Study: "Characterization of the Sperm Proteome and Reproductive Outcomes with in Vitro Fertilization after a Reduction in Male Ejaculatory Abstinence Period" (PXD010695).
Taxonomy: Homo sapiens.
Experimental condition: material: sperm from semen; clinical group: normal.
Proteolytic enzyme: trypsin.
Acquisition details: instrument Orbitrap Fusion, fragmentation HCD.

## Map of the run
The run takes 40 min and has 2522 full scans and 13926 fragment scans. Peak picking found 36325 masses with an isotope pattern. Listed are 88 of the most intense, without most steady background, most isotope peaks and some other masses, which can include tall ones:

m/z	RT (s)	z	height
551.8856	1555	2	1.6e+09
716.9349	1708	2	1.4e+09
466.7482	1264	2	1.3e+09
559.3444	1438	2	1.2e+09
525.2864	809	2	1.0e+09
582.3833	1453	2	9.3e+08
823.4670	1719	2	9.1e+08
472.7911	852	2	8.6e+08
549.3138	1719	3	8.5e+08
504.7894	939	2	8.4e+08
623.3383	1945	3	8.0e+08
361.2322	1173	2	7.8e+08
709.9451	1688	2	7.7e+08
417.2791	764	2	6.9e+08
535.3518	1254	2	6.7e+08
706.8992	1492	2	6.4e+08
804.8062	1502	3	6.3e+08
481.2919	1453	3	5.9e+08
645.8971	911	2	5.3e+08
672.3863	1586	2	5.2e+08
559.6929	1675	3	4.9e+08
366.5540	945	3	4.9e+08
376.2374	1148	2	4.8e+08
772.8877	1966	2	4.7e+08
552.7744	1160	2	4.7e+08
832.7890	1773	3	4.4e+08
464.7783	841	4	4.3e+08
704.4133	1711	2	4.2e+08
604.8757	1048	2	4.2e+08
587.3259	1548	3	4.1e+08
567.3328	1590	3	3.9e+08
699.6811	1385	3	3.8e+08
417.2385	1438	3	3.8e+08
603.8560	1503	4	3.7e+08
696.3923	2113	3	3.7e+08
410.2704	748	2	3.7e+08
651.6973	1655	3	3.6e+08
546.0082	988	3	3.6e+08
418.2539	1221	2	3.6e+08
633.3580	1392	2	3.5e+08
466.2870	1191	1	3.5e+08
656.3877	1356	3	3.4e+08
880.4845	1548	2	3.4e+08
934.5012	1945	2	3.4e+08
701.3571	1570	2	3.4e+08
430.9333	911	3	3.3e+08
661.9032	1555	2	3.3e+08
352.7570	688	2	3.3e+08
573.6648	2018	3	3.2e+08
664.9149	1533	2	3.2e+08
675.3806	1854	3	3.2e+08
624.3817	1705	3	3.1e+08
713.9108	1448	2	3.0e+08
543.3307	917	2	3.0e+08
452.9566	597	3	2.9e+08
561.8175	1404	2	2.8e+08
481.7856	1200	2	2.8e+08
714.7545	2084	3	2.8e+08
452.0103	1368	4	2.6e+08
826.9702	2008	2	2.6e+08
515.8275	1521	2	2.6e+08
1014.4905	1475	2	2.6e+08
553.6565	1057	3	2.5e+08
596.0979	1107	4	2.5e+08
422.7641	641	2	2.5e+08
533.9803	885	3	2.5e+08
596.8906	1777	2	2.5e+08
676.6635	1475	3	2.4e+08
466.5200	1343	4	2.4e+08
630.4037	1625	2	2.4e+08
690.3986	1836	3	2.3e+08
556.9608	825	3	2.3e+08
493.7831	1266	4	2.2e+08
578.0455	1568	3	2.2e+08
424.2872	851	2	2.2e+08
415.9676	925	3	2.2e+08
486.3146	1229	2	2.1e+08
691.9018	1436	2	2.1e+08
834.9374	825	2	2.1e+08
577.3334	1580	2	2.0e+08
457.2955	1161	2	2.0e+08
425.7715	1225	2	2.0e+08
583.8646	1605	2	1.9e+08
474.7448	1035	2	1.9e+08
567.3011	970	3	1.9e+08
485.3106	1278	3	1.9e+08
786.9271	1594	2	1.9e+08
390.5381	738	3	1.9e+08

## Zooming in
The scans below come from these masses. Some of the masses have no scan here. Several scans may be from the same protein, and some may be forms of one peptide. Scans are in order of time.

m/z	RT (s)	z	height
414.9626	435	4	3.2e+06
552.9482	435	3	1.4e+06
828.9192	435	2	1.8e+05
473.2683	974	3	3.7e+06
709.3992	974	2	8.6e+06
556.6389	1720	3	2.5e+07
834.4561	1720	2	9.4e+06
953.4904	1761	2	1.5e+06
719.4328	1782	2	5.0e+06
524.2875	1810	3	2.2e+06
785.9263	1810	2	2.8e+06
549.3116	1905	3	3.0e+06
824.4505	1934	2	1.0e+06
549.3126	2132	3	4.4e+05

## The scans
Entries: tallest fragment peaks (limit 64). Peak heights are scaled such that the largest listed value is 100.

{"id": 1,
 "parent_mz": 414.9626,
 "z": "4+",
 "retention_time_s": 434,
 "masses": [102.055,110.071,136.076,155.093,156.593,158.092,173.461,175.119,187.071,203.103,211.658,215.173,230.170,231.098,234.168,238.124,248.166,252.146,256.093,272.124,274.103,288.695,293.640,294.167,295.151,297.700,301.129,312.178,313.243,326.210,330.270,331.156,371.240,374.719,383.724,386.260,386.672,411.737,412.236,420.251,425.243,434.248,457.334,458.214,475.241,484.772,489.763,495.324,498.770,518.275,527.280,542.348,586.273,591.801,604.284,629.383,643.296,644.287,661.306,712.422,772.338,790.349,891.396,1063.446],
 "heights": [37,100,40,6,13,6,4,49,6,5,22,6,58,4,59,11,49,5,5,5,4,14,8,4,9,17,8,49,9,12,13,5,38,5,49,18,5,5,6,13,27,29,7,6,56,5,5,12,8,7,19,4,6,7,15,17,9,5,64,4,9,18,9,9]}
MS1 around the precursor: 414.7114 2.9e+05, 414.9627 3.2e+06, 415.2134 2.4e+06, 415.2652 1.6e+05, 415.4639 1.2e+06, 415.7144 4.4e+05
Explained peaks: E immonium 102.055, H immonium 110.071, Y immonium 136.076, y2++ 156.593, y1-NH3 158.092, y1 175.119, int. EG 187.071, int. TE-CO 203.103, tag ion 230.170, int. TE 231.098, y3++ 238.124, b2++ 248.166, int. GDT-H2O 256.093, int. VGD 272.124, int. GDT 274.103, b3-H2O++ 288.695, y4-H2O++ 293.640, y2-H2O 294.167, y2-NH3 295.151, b3++ 297.700, int. YH 301.129, y2 312.178, b4++ 326.210, y5++ 331.156, b5-H2O++ 374.719, b5++ 383.724, y6-H2O++ 386.672, b6-H2O++ 425.243, b6++ 434.248, int. K(+229.16)V 457.334, y3-NH3 458.214, y3 475.241, b7-H2O++ 489.763, b2 495.324, b7++ 498.770, b8-H2O++ 518.275, b8++ 527.280, y4-H2O 586.273, b9++ 591.801, y4 604.284, int. K(+229.16)VGD 629.383, y5-H2O 643.296, y5 661.306, y6-H2O 772.338, y6 790.349, y7 891.396, y9 1063.446
Match: HK(+229.16)VGDTEGEYHR, confident
Source protein: A-kinase anchor protein 4 (AKAP4, Q5JQC9)

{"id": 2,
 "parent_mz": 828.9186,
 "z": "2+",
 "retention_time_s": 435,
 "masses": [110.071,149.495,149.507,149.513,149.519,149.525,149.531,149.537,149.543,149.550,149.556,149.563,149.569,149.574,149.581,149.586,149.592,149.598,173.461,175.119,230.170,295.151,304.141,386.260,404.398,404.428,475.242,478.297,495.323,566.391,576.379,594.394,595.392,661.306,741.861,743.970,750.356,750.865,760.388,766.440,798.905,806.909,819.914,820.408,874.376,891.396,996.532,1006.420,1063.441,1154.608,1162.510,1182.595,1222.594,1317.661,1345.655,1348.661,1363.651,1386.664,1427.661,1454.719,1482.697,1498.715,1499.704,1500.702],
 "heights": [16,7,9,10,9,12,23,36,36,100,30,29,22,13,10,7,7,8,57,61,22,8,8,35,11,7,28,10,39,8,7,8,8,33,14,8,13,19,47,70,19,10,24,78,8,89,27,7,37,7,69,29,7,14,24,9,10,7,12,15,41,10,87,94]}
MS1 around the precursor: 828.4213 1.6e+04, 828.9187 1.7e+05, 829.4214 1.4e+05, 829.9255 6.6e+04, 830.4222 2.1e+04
Same neutral mass as scan 1, at another charge and at about the same time. The peaks in common include that scan's b2, y1, y3, y5, y7 and y9.
Explained peaks: H immonium 110.071, y1 175.119, tag ion 230.170, y2-NH3 295.151, y3 475.242, b2-NH3 478.297, b2 495.323, b3-H2O 576.379, b3 594.394, y5 661.306, b11++ 741.861, y11++ 760.388, b5 766.440, parent-H2O++ 819.914, parent-NH3++ 820.408, y7-NH3 874.376, y7 891.396, b7 996.532, y8 1006.420, y9 1063.441, y10 1162.510, b9 1182.595, a10 1317.661, b10 1345.655
Match: HK(+229.16)VGDTEGEYHR, confident
Source protein: A-kinase anchor protein 4 (AKAP4, Q5JQC9)

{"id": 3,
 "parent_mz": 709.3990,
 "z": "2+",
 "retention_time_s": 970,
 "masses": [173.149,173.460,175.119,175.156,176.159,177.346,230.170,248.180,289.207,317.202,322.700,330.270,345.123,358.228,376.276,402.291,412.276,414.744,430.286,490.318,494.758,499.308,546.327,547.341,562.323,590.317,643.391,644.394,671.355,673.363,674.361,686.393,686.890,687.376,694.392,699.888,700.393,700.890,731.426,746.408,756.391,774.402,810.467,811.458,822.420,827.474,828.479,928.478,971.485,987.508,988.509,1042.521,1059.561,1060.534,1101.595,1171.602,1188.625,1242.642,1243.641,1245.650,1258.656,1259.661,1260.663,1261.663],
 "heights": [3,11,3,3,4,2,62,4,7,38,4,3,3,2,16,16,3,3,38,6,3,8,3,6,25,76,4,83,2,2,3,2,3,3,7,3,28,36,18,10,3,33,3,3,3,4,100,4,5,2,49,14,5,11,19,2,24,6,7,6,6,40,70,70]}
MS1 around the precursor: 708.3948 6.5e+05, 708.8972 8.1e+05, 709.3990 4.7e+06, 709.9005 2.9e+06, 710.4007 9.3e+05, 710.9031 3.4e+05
Explained peaks: tag ion 230.170, a1 289.207, b1 317.202, y4++ 322.700, int. C(+57.02)PS 345.123, y1 376.276, a2 402.291, b2-H2O 412.276, y6++ 414.744, b2 430.286, y2 490.318, y7++ 494.758, y3 547.341, a3 562.323, b3 590.317, y4 644.394, b4 687.376, parent-H2O++ 700.393, parent-NH3++ 700.890, y5 731.426, a5 746.408, b5-H2O 756.391, b5 774.402, y6-H2O 810.467, y6-NH3 811.458, y6 828.479, b7 928.478, y7-NH3 971.485, y7 988.509, b8 1042.521, y8 1101.595
Match: (+229.16)-SIC(+57.02)PSPGNK(+229.16), confident
Source protein: A-kinase anchor protein 4 (AKAP4, Q5JQC9)

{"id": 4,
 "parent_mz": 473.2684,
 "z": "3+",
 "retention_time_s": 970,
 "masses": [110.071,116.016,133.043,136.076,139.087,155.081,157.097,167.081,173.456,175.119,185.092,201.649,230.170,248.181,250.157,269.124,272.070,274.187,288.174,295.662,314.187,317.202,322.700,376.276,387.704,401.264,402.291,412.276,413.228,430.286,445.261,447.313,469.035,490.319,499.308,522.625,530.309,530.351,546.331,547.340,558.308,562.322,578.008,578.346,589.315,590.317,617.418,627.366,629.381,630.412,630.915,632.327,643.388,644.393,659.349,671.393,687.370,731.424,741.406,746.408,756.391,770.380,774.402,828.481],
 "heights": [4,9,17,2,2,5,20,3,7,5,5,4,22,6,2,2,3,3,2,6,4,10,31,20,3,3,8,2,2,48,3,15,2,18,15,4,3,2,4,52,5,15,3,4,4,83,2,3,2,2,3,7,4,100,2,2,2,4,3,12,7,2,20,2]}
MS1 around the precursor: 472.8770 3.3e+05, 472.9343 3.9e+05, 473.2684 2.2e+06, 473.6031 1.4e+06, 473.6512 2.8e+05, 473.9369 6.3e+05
The same neutral mass as scan 3, at another charge and at about the same time. The peaks in common include that scan's b5, y1, y2, y3, y4, y4++, y5 and y6.
Explained peaks: C(cam) immonium 133.043, int. PG 155.081, int. PS-CO 157.097, int. PS-H2O 167.081, int. PS 185.092, tag ion 230.170, int. PGN 269.124, y4-NH3++ 314.187, b1 317.202, y4++ 322.700, y1 376.276, a2 402.291, b2-H2O 412.276, b2 430.286, y2 490.319, y3-NH3 530.309, y3 547.340, a3 562.322, b3 590.317, y4-NH3 627.366, y4 644.393, b4 687.370, y5 731.424, a5 746.408, b5-H2O 756.391, b5 774.402, y6 828.481
Match: (+229.16)-SIC(+57.02)PSPGNK(+229.16), confident
Source protein: A-kinase anchor protein 4 (AKAP4, Q5JQC9)

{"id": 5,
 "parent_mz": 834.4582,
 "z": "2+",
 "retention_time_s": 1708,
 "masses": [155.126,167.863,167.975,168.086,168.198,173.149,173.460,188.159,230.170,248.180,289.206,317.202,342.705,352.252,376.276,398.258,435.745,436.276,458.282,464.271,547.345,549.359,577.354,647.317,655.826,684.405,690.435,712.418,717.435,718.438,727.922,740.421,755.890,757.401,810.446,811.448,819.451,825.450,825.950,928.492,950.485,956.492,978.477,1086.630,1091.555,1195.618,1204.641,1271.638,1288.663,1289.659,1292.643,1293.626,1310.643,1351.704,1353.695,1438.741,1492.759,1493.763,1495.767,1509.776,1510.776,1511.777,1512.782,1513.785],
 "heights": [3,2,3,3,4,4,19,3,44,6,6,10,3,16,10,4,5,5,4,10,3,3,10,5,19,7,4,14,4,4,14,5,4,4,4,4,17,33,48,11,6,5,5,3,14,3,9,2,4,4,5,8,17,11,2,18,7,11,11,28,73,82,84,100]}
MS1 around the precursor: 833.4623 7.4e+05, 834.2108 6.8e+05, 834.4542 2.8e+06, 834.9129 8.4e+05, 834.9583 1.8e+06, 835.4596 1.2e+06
Explained peaks: tag ion 230.170, a1 289.206, b1 317.202, y1 376.276, a2 436.276, b2 464.271, a3 549.359, b3 577.354, y4 690.435, b4 740.421, parent-H2O++ 825.450, parent-NH3++ 825.950, y6 928.492, a6 950.485, b6 978.477, b7 1091.555, y8 1204.641, b9 1292.643, y9 1351.704
Match: (+229.16)-SFLYSELSNK(+229.16) + a sodium ion in place of a proton (+21.982 Da) (site open), leaning
Source protein: A-kinase anchor protein 4 (AKAP4, Q5JQC9), if the peptide is right

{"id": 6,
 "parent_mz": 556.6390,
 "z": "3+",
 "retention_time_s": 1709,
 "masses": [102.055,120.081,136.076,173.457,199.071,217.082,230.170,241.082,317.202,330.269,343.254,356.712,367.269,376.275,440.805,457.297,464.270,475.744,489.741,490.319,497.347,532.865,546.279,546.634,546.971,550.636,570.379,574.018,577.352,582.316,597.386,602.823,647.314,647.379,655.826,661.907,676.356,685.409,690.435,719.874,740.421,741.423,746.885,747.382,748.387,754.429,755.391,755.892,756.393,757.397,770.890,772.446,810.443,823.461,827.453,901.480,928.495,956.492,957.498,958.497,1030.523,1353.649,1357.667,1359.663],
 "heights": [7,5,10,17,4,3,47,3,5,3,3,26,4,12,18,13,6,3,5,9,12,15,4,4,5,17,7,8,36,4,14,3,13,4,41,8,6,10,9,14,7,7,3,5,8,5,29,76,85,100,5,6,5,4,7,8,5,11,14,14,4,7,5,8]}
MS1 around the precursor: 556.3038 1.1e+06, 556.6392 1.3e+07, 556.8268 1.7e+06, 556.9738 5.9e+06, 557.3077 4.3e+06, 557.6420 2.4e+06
Explained peaks: F immonium 120.081, Y immonium 136.076, tag ion 230.170, b1 317.202, y1 376.275, b2 464.270, y2 490.319, y7++ 546.279, parent-H2O+++ 550.636, b3 577.352, y8++ 602.823, y9++ 676.356, y4 690.435, b4 740.421, b5 827.453, y6 928.495
Match: (+229.16)-SFLYSELSNK(+229.16) and a sodium ion in place of a proton (+21.982 Da), position not fixed by the fragments, fairly confident
Source protein: A-kinase anchor protein 4 (AKAP4, Q5JQC9)

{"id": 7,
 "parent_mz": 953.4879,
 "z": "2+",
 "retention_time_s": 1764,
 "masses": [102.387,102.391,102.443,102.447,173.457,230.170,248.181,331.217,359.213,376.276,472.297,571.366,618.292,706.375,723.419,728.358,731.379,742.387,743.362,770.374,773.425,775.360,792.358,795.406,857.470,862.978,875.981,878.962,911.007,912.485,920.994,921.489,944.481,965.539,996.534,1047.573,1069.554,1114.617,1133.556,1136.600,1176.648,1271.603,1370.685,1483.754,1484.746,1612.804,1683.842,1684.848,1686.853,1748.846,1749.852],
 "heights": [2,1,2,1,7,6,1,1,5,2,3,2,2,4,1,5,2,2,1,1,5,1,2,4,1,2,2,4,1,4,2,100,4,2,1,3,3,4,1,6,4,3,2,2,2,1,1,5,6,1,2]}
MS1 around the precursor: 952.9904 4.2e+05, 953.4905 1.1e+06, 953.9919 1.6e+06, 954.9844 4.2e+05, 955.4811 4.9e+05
Explained peaks: tag ion 230.170, a1 331.217, b1 359.213, y1 376.276, b2 472.297, b3 571.366, y4-CH4SO 706.375, y4 770.374, b5 773.425, parent-CH4SO++ 921.489, parent-H2O++ 944.481, y7-CH4SO 1069.554, y7 1133.556, b8 1136.600, y10-CH4SO 1370.685
Match: (+229.16)-EIVSDLIDSC(+57.02)M(+15.99)K(+229.16) plus a sodium ion in place of a proton (+21.982 Da), site not determined, tentative
Source protein: A-kinase anchor protein 4 (AKAP4, Q5JQC9), if the peptide is right

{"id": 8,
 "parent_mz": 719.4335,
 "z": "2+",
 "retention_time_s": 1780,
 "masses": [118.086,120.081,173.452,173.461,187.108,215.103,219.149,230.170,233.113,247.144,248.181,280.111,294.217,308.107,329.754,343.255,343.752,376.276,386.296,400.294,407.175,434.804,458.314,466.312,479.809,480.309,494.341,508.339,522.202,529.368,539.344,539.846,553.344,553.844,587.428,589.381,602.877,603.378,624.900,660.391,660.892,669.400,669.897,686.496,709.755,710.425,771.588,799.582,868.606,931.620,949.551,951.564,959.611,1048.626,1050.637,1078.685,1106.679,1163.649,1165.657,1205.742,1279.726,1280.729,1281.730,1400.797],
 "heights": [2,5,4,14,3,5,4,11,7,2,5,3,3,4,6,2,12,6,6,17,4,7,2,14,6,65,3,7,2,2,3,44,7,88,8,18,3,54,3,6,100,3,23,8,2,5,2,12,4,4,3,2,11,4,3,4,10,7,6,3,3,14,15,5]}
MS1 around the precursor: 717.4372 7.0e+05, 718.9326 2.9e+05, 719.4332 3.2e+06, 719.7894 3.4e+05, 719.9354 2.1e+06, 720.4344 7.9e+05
Explained peaks: y1 118.086, F immonium 120.081, y2-H2O 215.103, int. FV-CO 219.149, tag ion 230.170, y2 233.113, int. FV 247.144, int. C(+57.02)F-CO 280.111, int. C(+57.02)F 308.107, int. C(+57.02)FV 407.175, b4++ 480.309, int. C(+57.02)FVD 522.202, b5++ 553.844, b1 587.428, b6++ 603.378, b7++ 660.892, b2 686.496, parent-H2O++ 710.425, a3 771.588, b3 799.582, a4 931.620, b4 959.611, a5 1078.685, b5 1106.679, b6 1205.742
Match: (+229.16)-K(+229.16)VIC(+57.02)FVDV, confident
Source protein: A-kinase anchor protein 4 (AKAP4, Q5JQC9)

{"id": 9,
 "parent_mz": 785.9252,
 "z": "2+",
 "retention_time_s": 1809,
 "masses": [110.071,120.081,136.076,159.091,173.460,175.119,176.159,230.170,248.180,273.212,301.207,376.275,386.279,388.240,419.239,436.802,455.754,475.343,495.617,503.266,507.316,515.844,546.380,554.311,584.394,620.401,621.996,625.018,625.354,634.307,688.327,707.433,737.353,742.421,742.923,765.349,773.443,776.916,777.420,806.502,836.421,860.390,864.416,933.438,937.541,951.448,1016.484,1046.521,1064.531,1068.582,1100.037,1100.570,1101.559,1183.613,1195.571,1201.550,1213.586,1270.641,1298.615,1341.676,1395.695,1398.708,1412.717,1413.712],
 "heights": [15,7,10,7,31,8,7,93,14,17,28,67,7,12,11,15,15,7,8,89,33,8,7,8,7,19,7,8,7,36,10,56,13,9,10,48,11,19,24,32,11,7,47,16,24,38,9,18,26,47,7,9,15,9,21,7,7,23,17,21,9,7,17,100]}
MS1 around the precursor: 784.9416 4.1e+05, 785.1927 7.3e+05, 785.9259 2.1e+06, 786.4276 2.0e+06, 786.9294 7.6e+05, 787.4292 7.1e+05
Explained peaks: tag ion 230.170, a1 273.212, b1 301.207, y1 376.275, b2 388.240, b3 503.266, y2 507.316, y3 620.401, b4 634.307, y4 707.433, a5 737.353, b5 765.349, parent-H2O++ 776.916, parent-H2O++ 13C 777.420, y5 806.502, a6 836.421, b6 864.416, b7-H2O 933.438, y6 937.541, b7 951.448, b8-H2O 1046.521, b8 1064.531, y7 1068.582, y8 1183.613, b9 1195.571, y9 1270.641
Match: (+229.16)-ASDMMVSLMK(+229.16), confident
Source protein: A-kinase anchor protein 4 (AKAP4, Q5JQC9)

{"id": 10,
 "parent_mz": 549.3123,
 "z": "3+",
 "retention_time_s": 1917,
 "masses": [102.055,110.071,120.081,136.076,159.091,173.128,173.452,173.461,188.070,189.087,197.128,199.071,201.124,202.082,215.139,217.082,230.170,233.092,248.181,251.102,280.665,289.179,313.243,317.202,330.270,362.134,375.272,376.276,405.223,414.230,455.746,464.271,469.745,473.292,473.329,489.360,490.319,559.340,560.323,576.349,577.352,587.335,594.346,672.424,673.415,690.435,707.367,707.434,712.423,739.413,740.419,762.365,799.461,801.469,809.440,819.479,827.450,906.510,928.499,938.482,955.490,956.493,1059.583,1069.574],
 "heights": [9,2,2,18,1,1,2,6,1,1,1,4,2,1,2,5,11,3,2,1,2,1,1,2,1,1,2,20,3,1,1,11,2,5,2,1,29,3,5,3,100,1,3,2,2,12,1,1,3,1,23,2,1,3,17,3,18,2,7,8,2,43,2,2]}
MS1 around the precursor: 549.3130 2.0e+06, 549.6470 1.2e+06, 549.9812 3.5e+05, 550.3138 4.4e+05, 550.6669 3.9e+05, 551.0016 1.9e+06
Against scan 6, this peptide measures about 21.98 Da lighter. Shared peaks include that scan's b1, b2, b3, b4, b5, y1, y2 and y4. Moved by the same mass: scan 6's y6 to 906.510.
Explained peaks: E immonium 102.055, F immonium 120.081, Y immonium 136.076, int. LS-CO 173.128, int. SE-CO 189.087, int. SE-H2O 199.071, int. LS 201.124, int. SN 202.082, int. SE 217.082, tag ion 230.170, int. YS-H2O 233.092, int. YS 251.102, y3-NH3++ 280.665, y3++ 289.179, b1 317.202, y1 376.276, b2 464.271, y2-NH3 473.292, y2 490.319, b3-H2O 559.340, y3-NH3 560.323, b3 577.352, y4-H2O 672.424, y4 690.435, a4 712.423, b4 740.419, a5 799.461, y5-H2O 801.469, b5-H2O 809.440, y5 819.479, b5 827.450, y6 906.510, a6 928.499, b6-H2O 938.482, b6 956.493, b7 1069.574
Match: (+229.16)-SFLYSELSNK(+229.16), confident
Source protein: A-kinase anchor protein 4 (AKAP4, Q5JQC9)

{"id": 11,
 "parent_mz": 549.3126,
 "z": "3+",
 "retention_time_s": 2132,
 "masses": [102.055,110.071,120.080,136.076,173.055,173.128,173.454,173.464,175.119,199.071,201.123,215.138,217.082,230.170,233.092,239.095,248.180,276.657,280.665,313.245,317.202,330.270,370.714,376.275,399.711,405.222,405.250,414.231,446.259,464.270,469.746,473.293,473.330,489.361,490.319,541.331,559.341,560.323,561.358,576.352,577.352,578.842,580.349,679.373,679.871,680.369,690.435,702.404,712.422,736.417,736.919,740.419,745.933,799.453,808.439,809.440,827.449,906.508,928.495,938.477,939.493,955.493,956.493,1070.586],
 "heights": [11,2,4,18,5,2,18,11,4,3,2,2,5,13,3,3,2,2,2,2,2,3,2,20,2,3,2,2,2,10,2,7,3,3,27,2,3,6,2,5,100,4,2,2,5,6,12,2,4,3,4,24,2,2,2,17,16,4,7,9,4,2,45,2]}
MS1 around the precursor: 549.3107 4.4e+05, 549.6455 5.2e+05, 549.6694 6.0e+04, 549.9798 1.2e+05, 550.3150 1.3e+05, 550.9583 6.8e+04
The same precursor as scan 10, but 4 min later. Shared peaks include scan 10's b3, b4, b5, b6, y1, y2, y4 and y6.
Explained peaks: E immonium 102.055, F immonium 120.080, Y immonium 136.076, int. LS-CO 173.128, int. SE-H2O 199.071, int. LS 201.123, int. SE 217.082, tag ion 230.170, y3-NH3++ 280.665, b1 317.202, y1 376.275, b2-H2O 446.259, b2 464.270, y2-NH3 473.293, y2 490.319, b3-H2O 559.341, y3-NH3 560.323, b3 577.352, y4 690.435, a4 712.422, b4 740.419, a5 799.453, b5-H2O 809.440, b5 827.449, y6 906.508, a6 928.495, b6-H2O 938.477, b6 956.493
Match: (+229.16)-SFLYSELSNK(+229.16), confident
Source protein: A-kinase anchor protein 4 (AKAP4, Q5JQC9)

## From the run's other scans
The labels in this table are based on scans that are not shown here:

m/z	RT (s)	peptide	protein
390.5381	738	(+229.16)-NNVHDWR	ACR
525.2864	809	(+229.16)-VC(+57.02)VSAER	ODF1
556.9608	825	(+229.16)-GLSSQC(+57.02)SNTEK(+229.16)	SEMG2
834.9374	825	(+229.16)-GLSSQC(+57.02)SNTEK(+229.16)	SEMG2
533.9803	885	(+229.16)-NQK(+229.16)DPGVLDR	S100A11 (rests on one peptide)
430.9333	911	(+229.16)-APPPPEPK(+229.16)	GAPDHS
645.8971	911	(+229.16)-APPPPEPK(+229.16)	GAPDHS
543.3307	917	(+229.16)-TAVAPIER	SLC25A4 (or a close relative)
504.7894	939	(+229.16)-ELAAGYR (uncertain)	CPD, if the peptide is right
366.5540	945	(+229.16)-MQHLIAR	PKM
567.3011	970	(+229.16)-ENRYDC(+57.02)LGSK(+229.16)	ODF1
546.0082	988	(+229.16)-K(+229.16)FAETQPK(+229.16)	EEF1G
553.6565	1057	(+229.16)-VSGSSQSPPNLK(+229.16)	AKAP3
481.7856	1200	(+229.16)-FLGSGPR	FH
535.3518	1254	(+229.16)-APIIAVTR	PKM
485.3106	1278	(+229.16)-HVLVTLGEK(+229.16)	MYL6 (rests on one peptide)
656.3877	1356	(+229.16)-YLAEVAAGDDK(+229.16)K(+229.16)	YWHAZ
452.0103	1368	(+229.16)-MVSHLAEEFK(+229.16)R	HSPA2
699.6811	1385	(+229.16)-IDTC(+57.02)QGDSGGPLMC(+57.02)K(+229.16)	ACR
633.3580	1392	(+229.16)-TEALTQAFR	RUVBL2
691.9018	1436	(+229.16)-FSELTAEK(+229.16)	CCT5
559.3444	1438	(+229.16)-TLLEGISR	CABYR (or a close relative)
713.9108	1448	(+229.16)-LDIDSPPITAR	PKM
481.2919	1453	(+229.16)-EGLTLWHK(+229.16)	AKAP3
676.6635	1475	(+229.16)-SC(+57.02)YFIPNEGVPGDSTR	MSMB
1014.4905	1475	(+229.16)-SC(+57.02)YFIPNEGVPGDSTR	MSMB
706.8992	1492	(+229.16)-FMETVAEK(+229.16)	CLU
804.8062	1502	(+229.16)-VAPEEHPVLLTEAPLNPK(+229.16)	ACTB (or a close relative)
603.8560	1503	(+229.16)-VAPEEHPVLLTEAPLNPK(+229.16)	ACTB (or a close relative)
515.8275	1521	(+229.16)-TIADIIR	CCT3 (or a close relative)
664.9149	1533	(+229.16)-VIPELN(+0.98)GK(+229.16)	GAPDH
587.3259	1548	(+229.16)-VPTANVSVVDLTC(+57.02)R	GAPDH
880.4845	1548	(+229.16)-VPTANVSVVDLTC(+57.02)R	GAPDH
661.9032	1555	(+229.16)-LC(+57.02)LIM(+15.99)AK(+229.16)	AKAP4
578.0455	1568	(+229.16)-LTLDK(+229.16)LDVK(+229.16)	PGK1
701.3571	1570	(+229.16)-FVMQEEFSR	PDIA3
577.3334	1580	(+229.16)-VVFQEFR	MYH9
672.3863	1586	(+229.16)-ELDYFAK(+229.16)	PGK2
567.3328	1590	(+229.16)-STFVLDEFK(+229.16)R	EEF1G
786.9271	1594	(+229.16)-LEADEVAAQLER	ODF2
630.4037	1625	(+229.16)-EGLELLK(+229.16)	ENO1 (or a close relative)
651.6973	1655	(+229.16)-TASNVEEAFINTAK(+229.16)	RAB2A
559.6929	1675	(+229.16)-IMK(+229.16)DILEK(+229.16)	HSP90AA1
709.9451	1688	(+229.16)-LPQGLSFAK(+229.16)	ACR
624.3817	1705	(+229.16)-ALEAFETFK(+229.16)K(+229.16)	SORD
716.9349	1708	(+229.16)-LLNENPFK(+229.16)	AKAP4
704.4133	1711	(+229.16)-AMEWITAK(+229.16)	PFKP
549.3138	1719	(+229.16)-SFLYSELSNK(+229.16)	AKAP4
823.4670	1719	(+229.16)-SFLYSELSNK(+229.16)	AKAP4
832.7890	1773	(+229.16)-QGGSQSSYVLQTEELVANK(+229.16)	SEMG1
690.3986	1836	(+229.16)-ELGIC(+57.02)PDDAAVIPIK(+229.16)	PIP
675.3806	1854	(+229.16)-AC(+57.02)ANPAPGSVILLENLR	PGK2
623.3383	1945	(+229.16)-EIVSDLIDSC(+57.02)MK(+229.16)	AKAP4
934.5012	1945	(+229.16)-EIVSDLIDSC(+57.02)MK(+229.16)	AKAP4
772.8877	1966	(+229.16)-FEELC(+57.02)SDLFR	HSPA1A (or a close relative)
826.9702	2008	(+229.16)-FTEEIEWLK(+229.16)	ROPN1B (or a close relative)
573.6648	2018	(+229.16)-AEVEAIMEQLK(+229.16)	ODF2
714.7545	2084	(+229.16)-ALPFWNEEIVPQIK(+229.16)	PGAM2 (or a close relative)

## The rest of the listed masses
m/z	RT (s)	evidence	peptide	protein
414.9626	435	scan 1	HK(+229.16)VGDTEGEYHR	AKAP4
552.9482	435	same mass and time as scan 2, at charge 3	HK(+229.16)VGDTEGEYHR	AKAP4
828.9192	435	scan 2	HK(+229.16)VGDTEGEYHR	AKAP4
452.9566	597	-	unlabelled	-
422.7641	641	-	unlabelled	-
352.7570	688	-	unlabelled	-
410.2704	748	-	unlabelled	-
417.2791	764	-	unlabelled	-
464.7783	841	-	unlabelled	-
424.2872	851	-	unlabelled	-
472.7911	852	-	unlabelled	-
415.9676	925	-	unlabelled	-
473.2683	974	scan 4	(+229.16)-SIC(+57.02)PSPGNK(+229.16)	AKAP4
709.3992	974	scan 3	(+229.16)-SIC(+57.02)PSPGNK(+229.16)	AKAP4
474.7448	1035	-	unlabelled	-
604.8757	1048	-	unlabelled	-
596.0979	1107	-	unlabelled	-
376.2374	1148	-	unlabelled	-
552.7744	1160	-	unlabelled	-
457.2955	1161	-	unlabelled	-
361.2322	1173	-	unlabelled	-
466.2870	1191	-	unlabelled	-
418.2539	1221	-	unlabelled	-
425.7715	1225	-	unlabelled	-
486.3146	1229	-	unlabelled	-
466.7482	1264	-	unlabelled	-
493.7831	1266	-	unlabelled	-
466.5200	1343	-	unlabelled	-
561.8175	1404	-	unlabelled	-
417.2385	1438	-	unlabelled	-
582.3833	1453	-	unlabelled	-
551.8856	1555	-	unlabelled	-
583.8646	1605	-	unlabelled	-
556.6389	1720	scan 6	(+229.16)-SFLYSELSNK(+229.16) with a sodium ion in place of a proton (+21.982 Da); the site is not settled	AKAP4
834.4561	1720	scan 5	(+229.16)-SFLYSELSNK(+229.16), carrying a sodium ion in place of a proton (+21.982 Da) at an undetermined site (uncertain)	AKAP4, if the peptide is right
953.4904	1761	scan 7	(+229.16)-EIVSDLIDSC(+57.02)M(+15.99)K(+229.16) with a sodium ion in place of a proton (+21.982 Da) (unlocalised) (only a guess)	AKAP4, if the peptide is right
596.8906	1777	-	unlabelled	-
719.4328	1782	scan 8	(+229.16)-K(+229.16)VIC(+57.02)FVDV	AKAP4
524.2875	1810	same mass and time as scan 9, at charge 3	(+229.16)-ASDMMVSLMK(+229.16)	AKAP4
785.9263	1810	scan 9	(+229.16)-ASDMMVSLMK(+229.16)	AKAP4
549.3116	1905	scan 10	(+229.16)-SFLYSELSNK(+229.16)	AKAP4
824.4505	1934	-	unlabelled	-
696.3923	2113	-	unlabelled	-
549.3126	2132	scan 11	(+229.16)-SFLYSELSNK(+229.16)	AKAP4

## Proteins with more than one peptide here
- Scans 1, 2, 3, 4, 6, 8, 9, 10 and 11: 5 peptides of A-kinase anchor protein 4 (AKAP4, Q5JQC9). These scans cover residues 40-47, 138-149, 250-258, 300-309 and 341-350 of its 854 residues. Scans 5 and 7 may belong here too.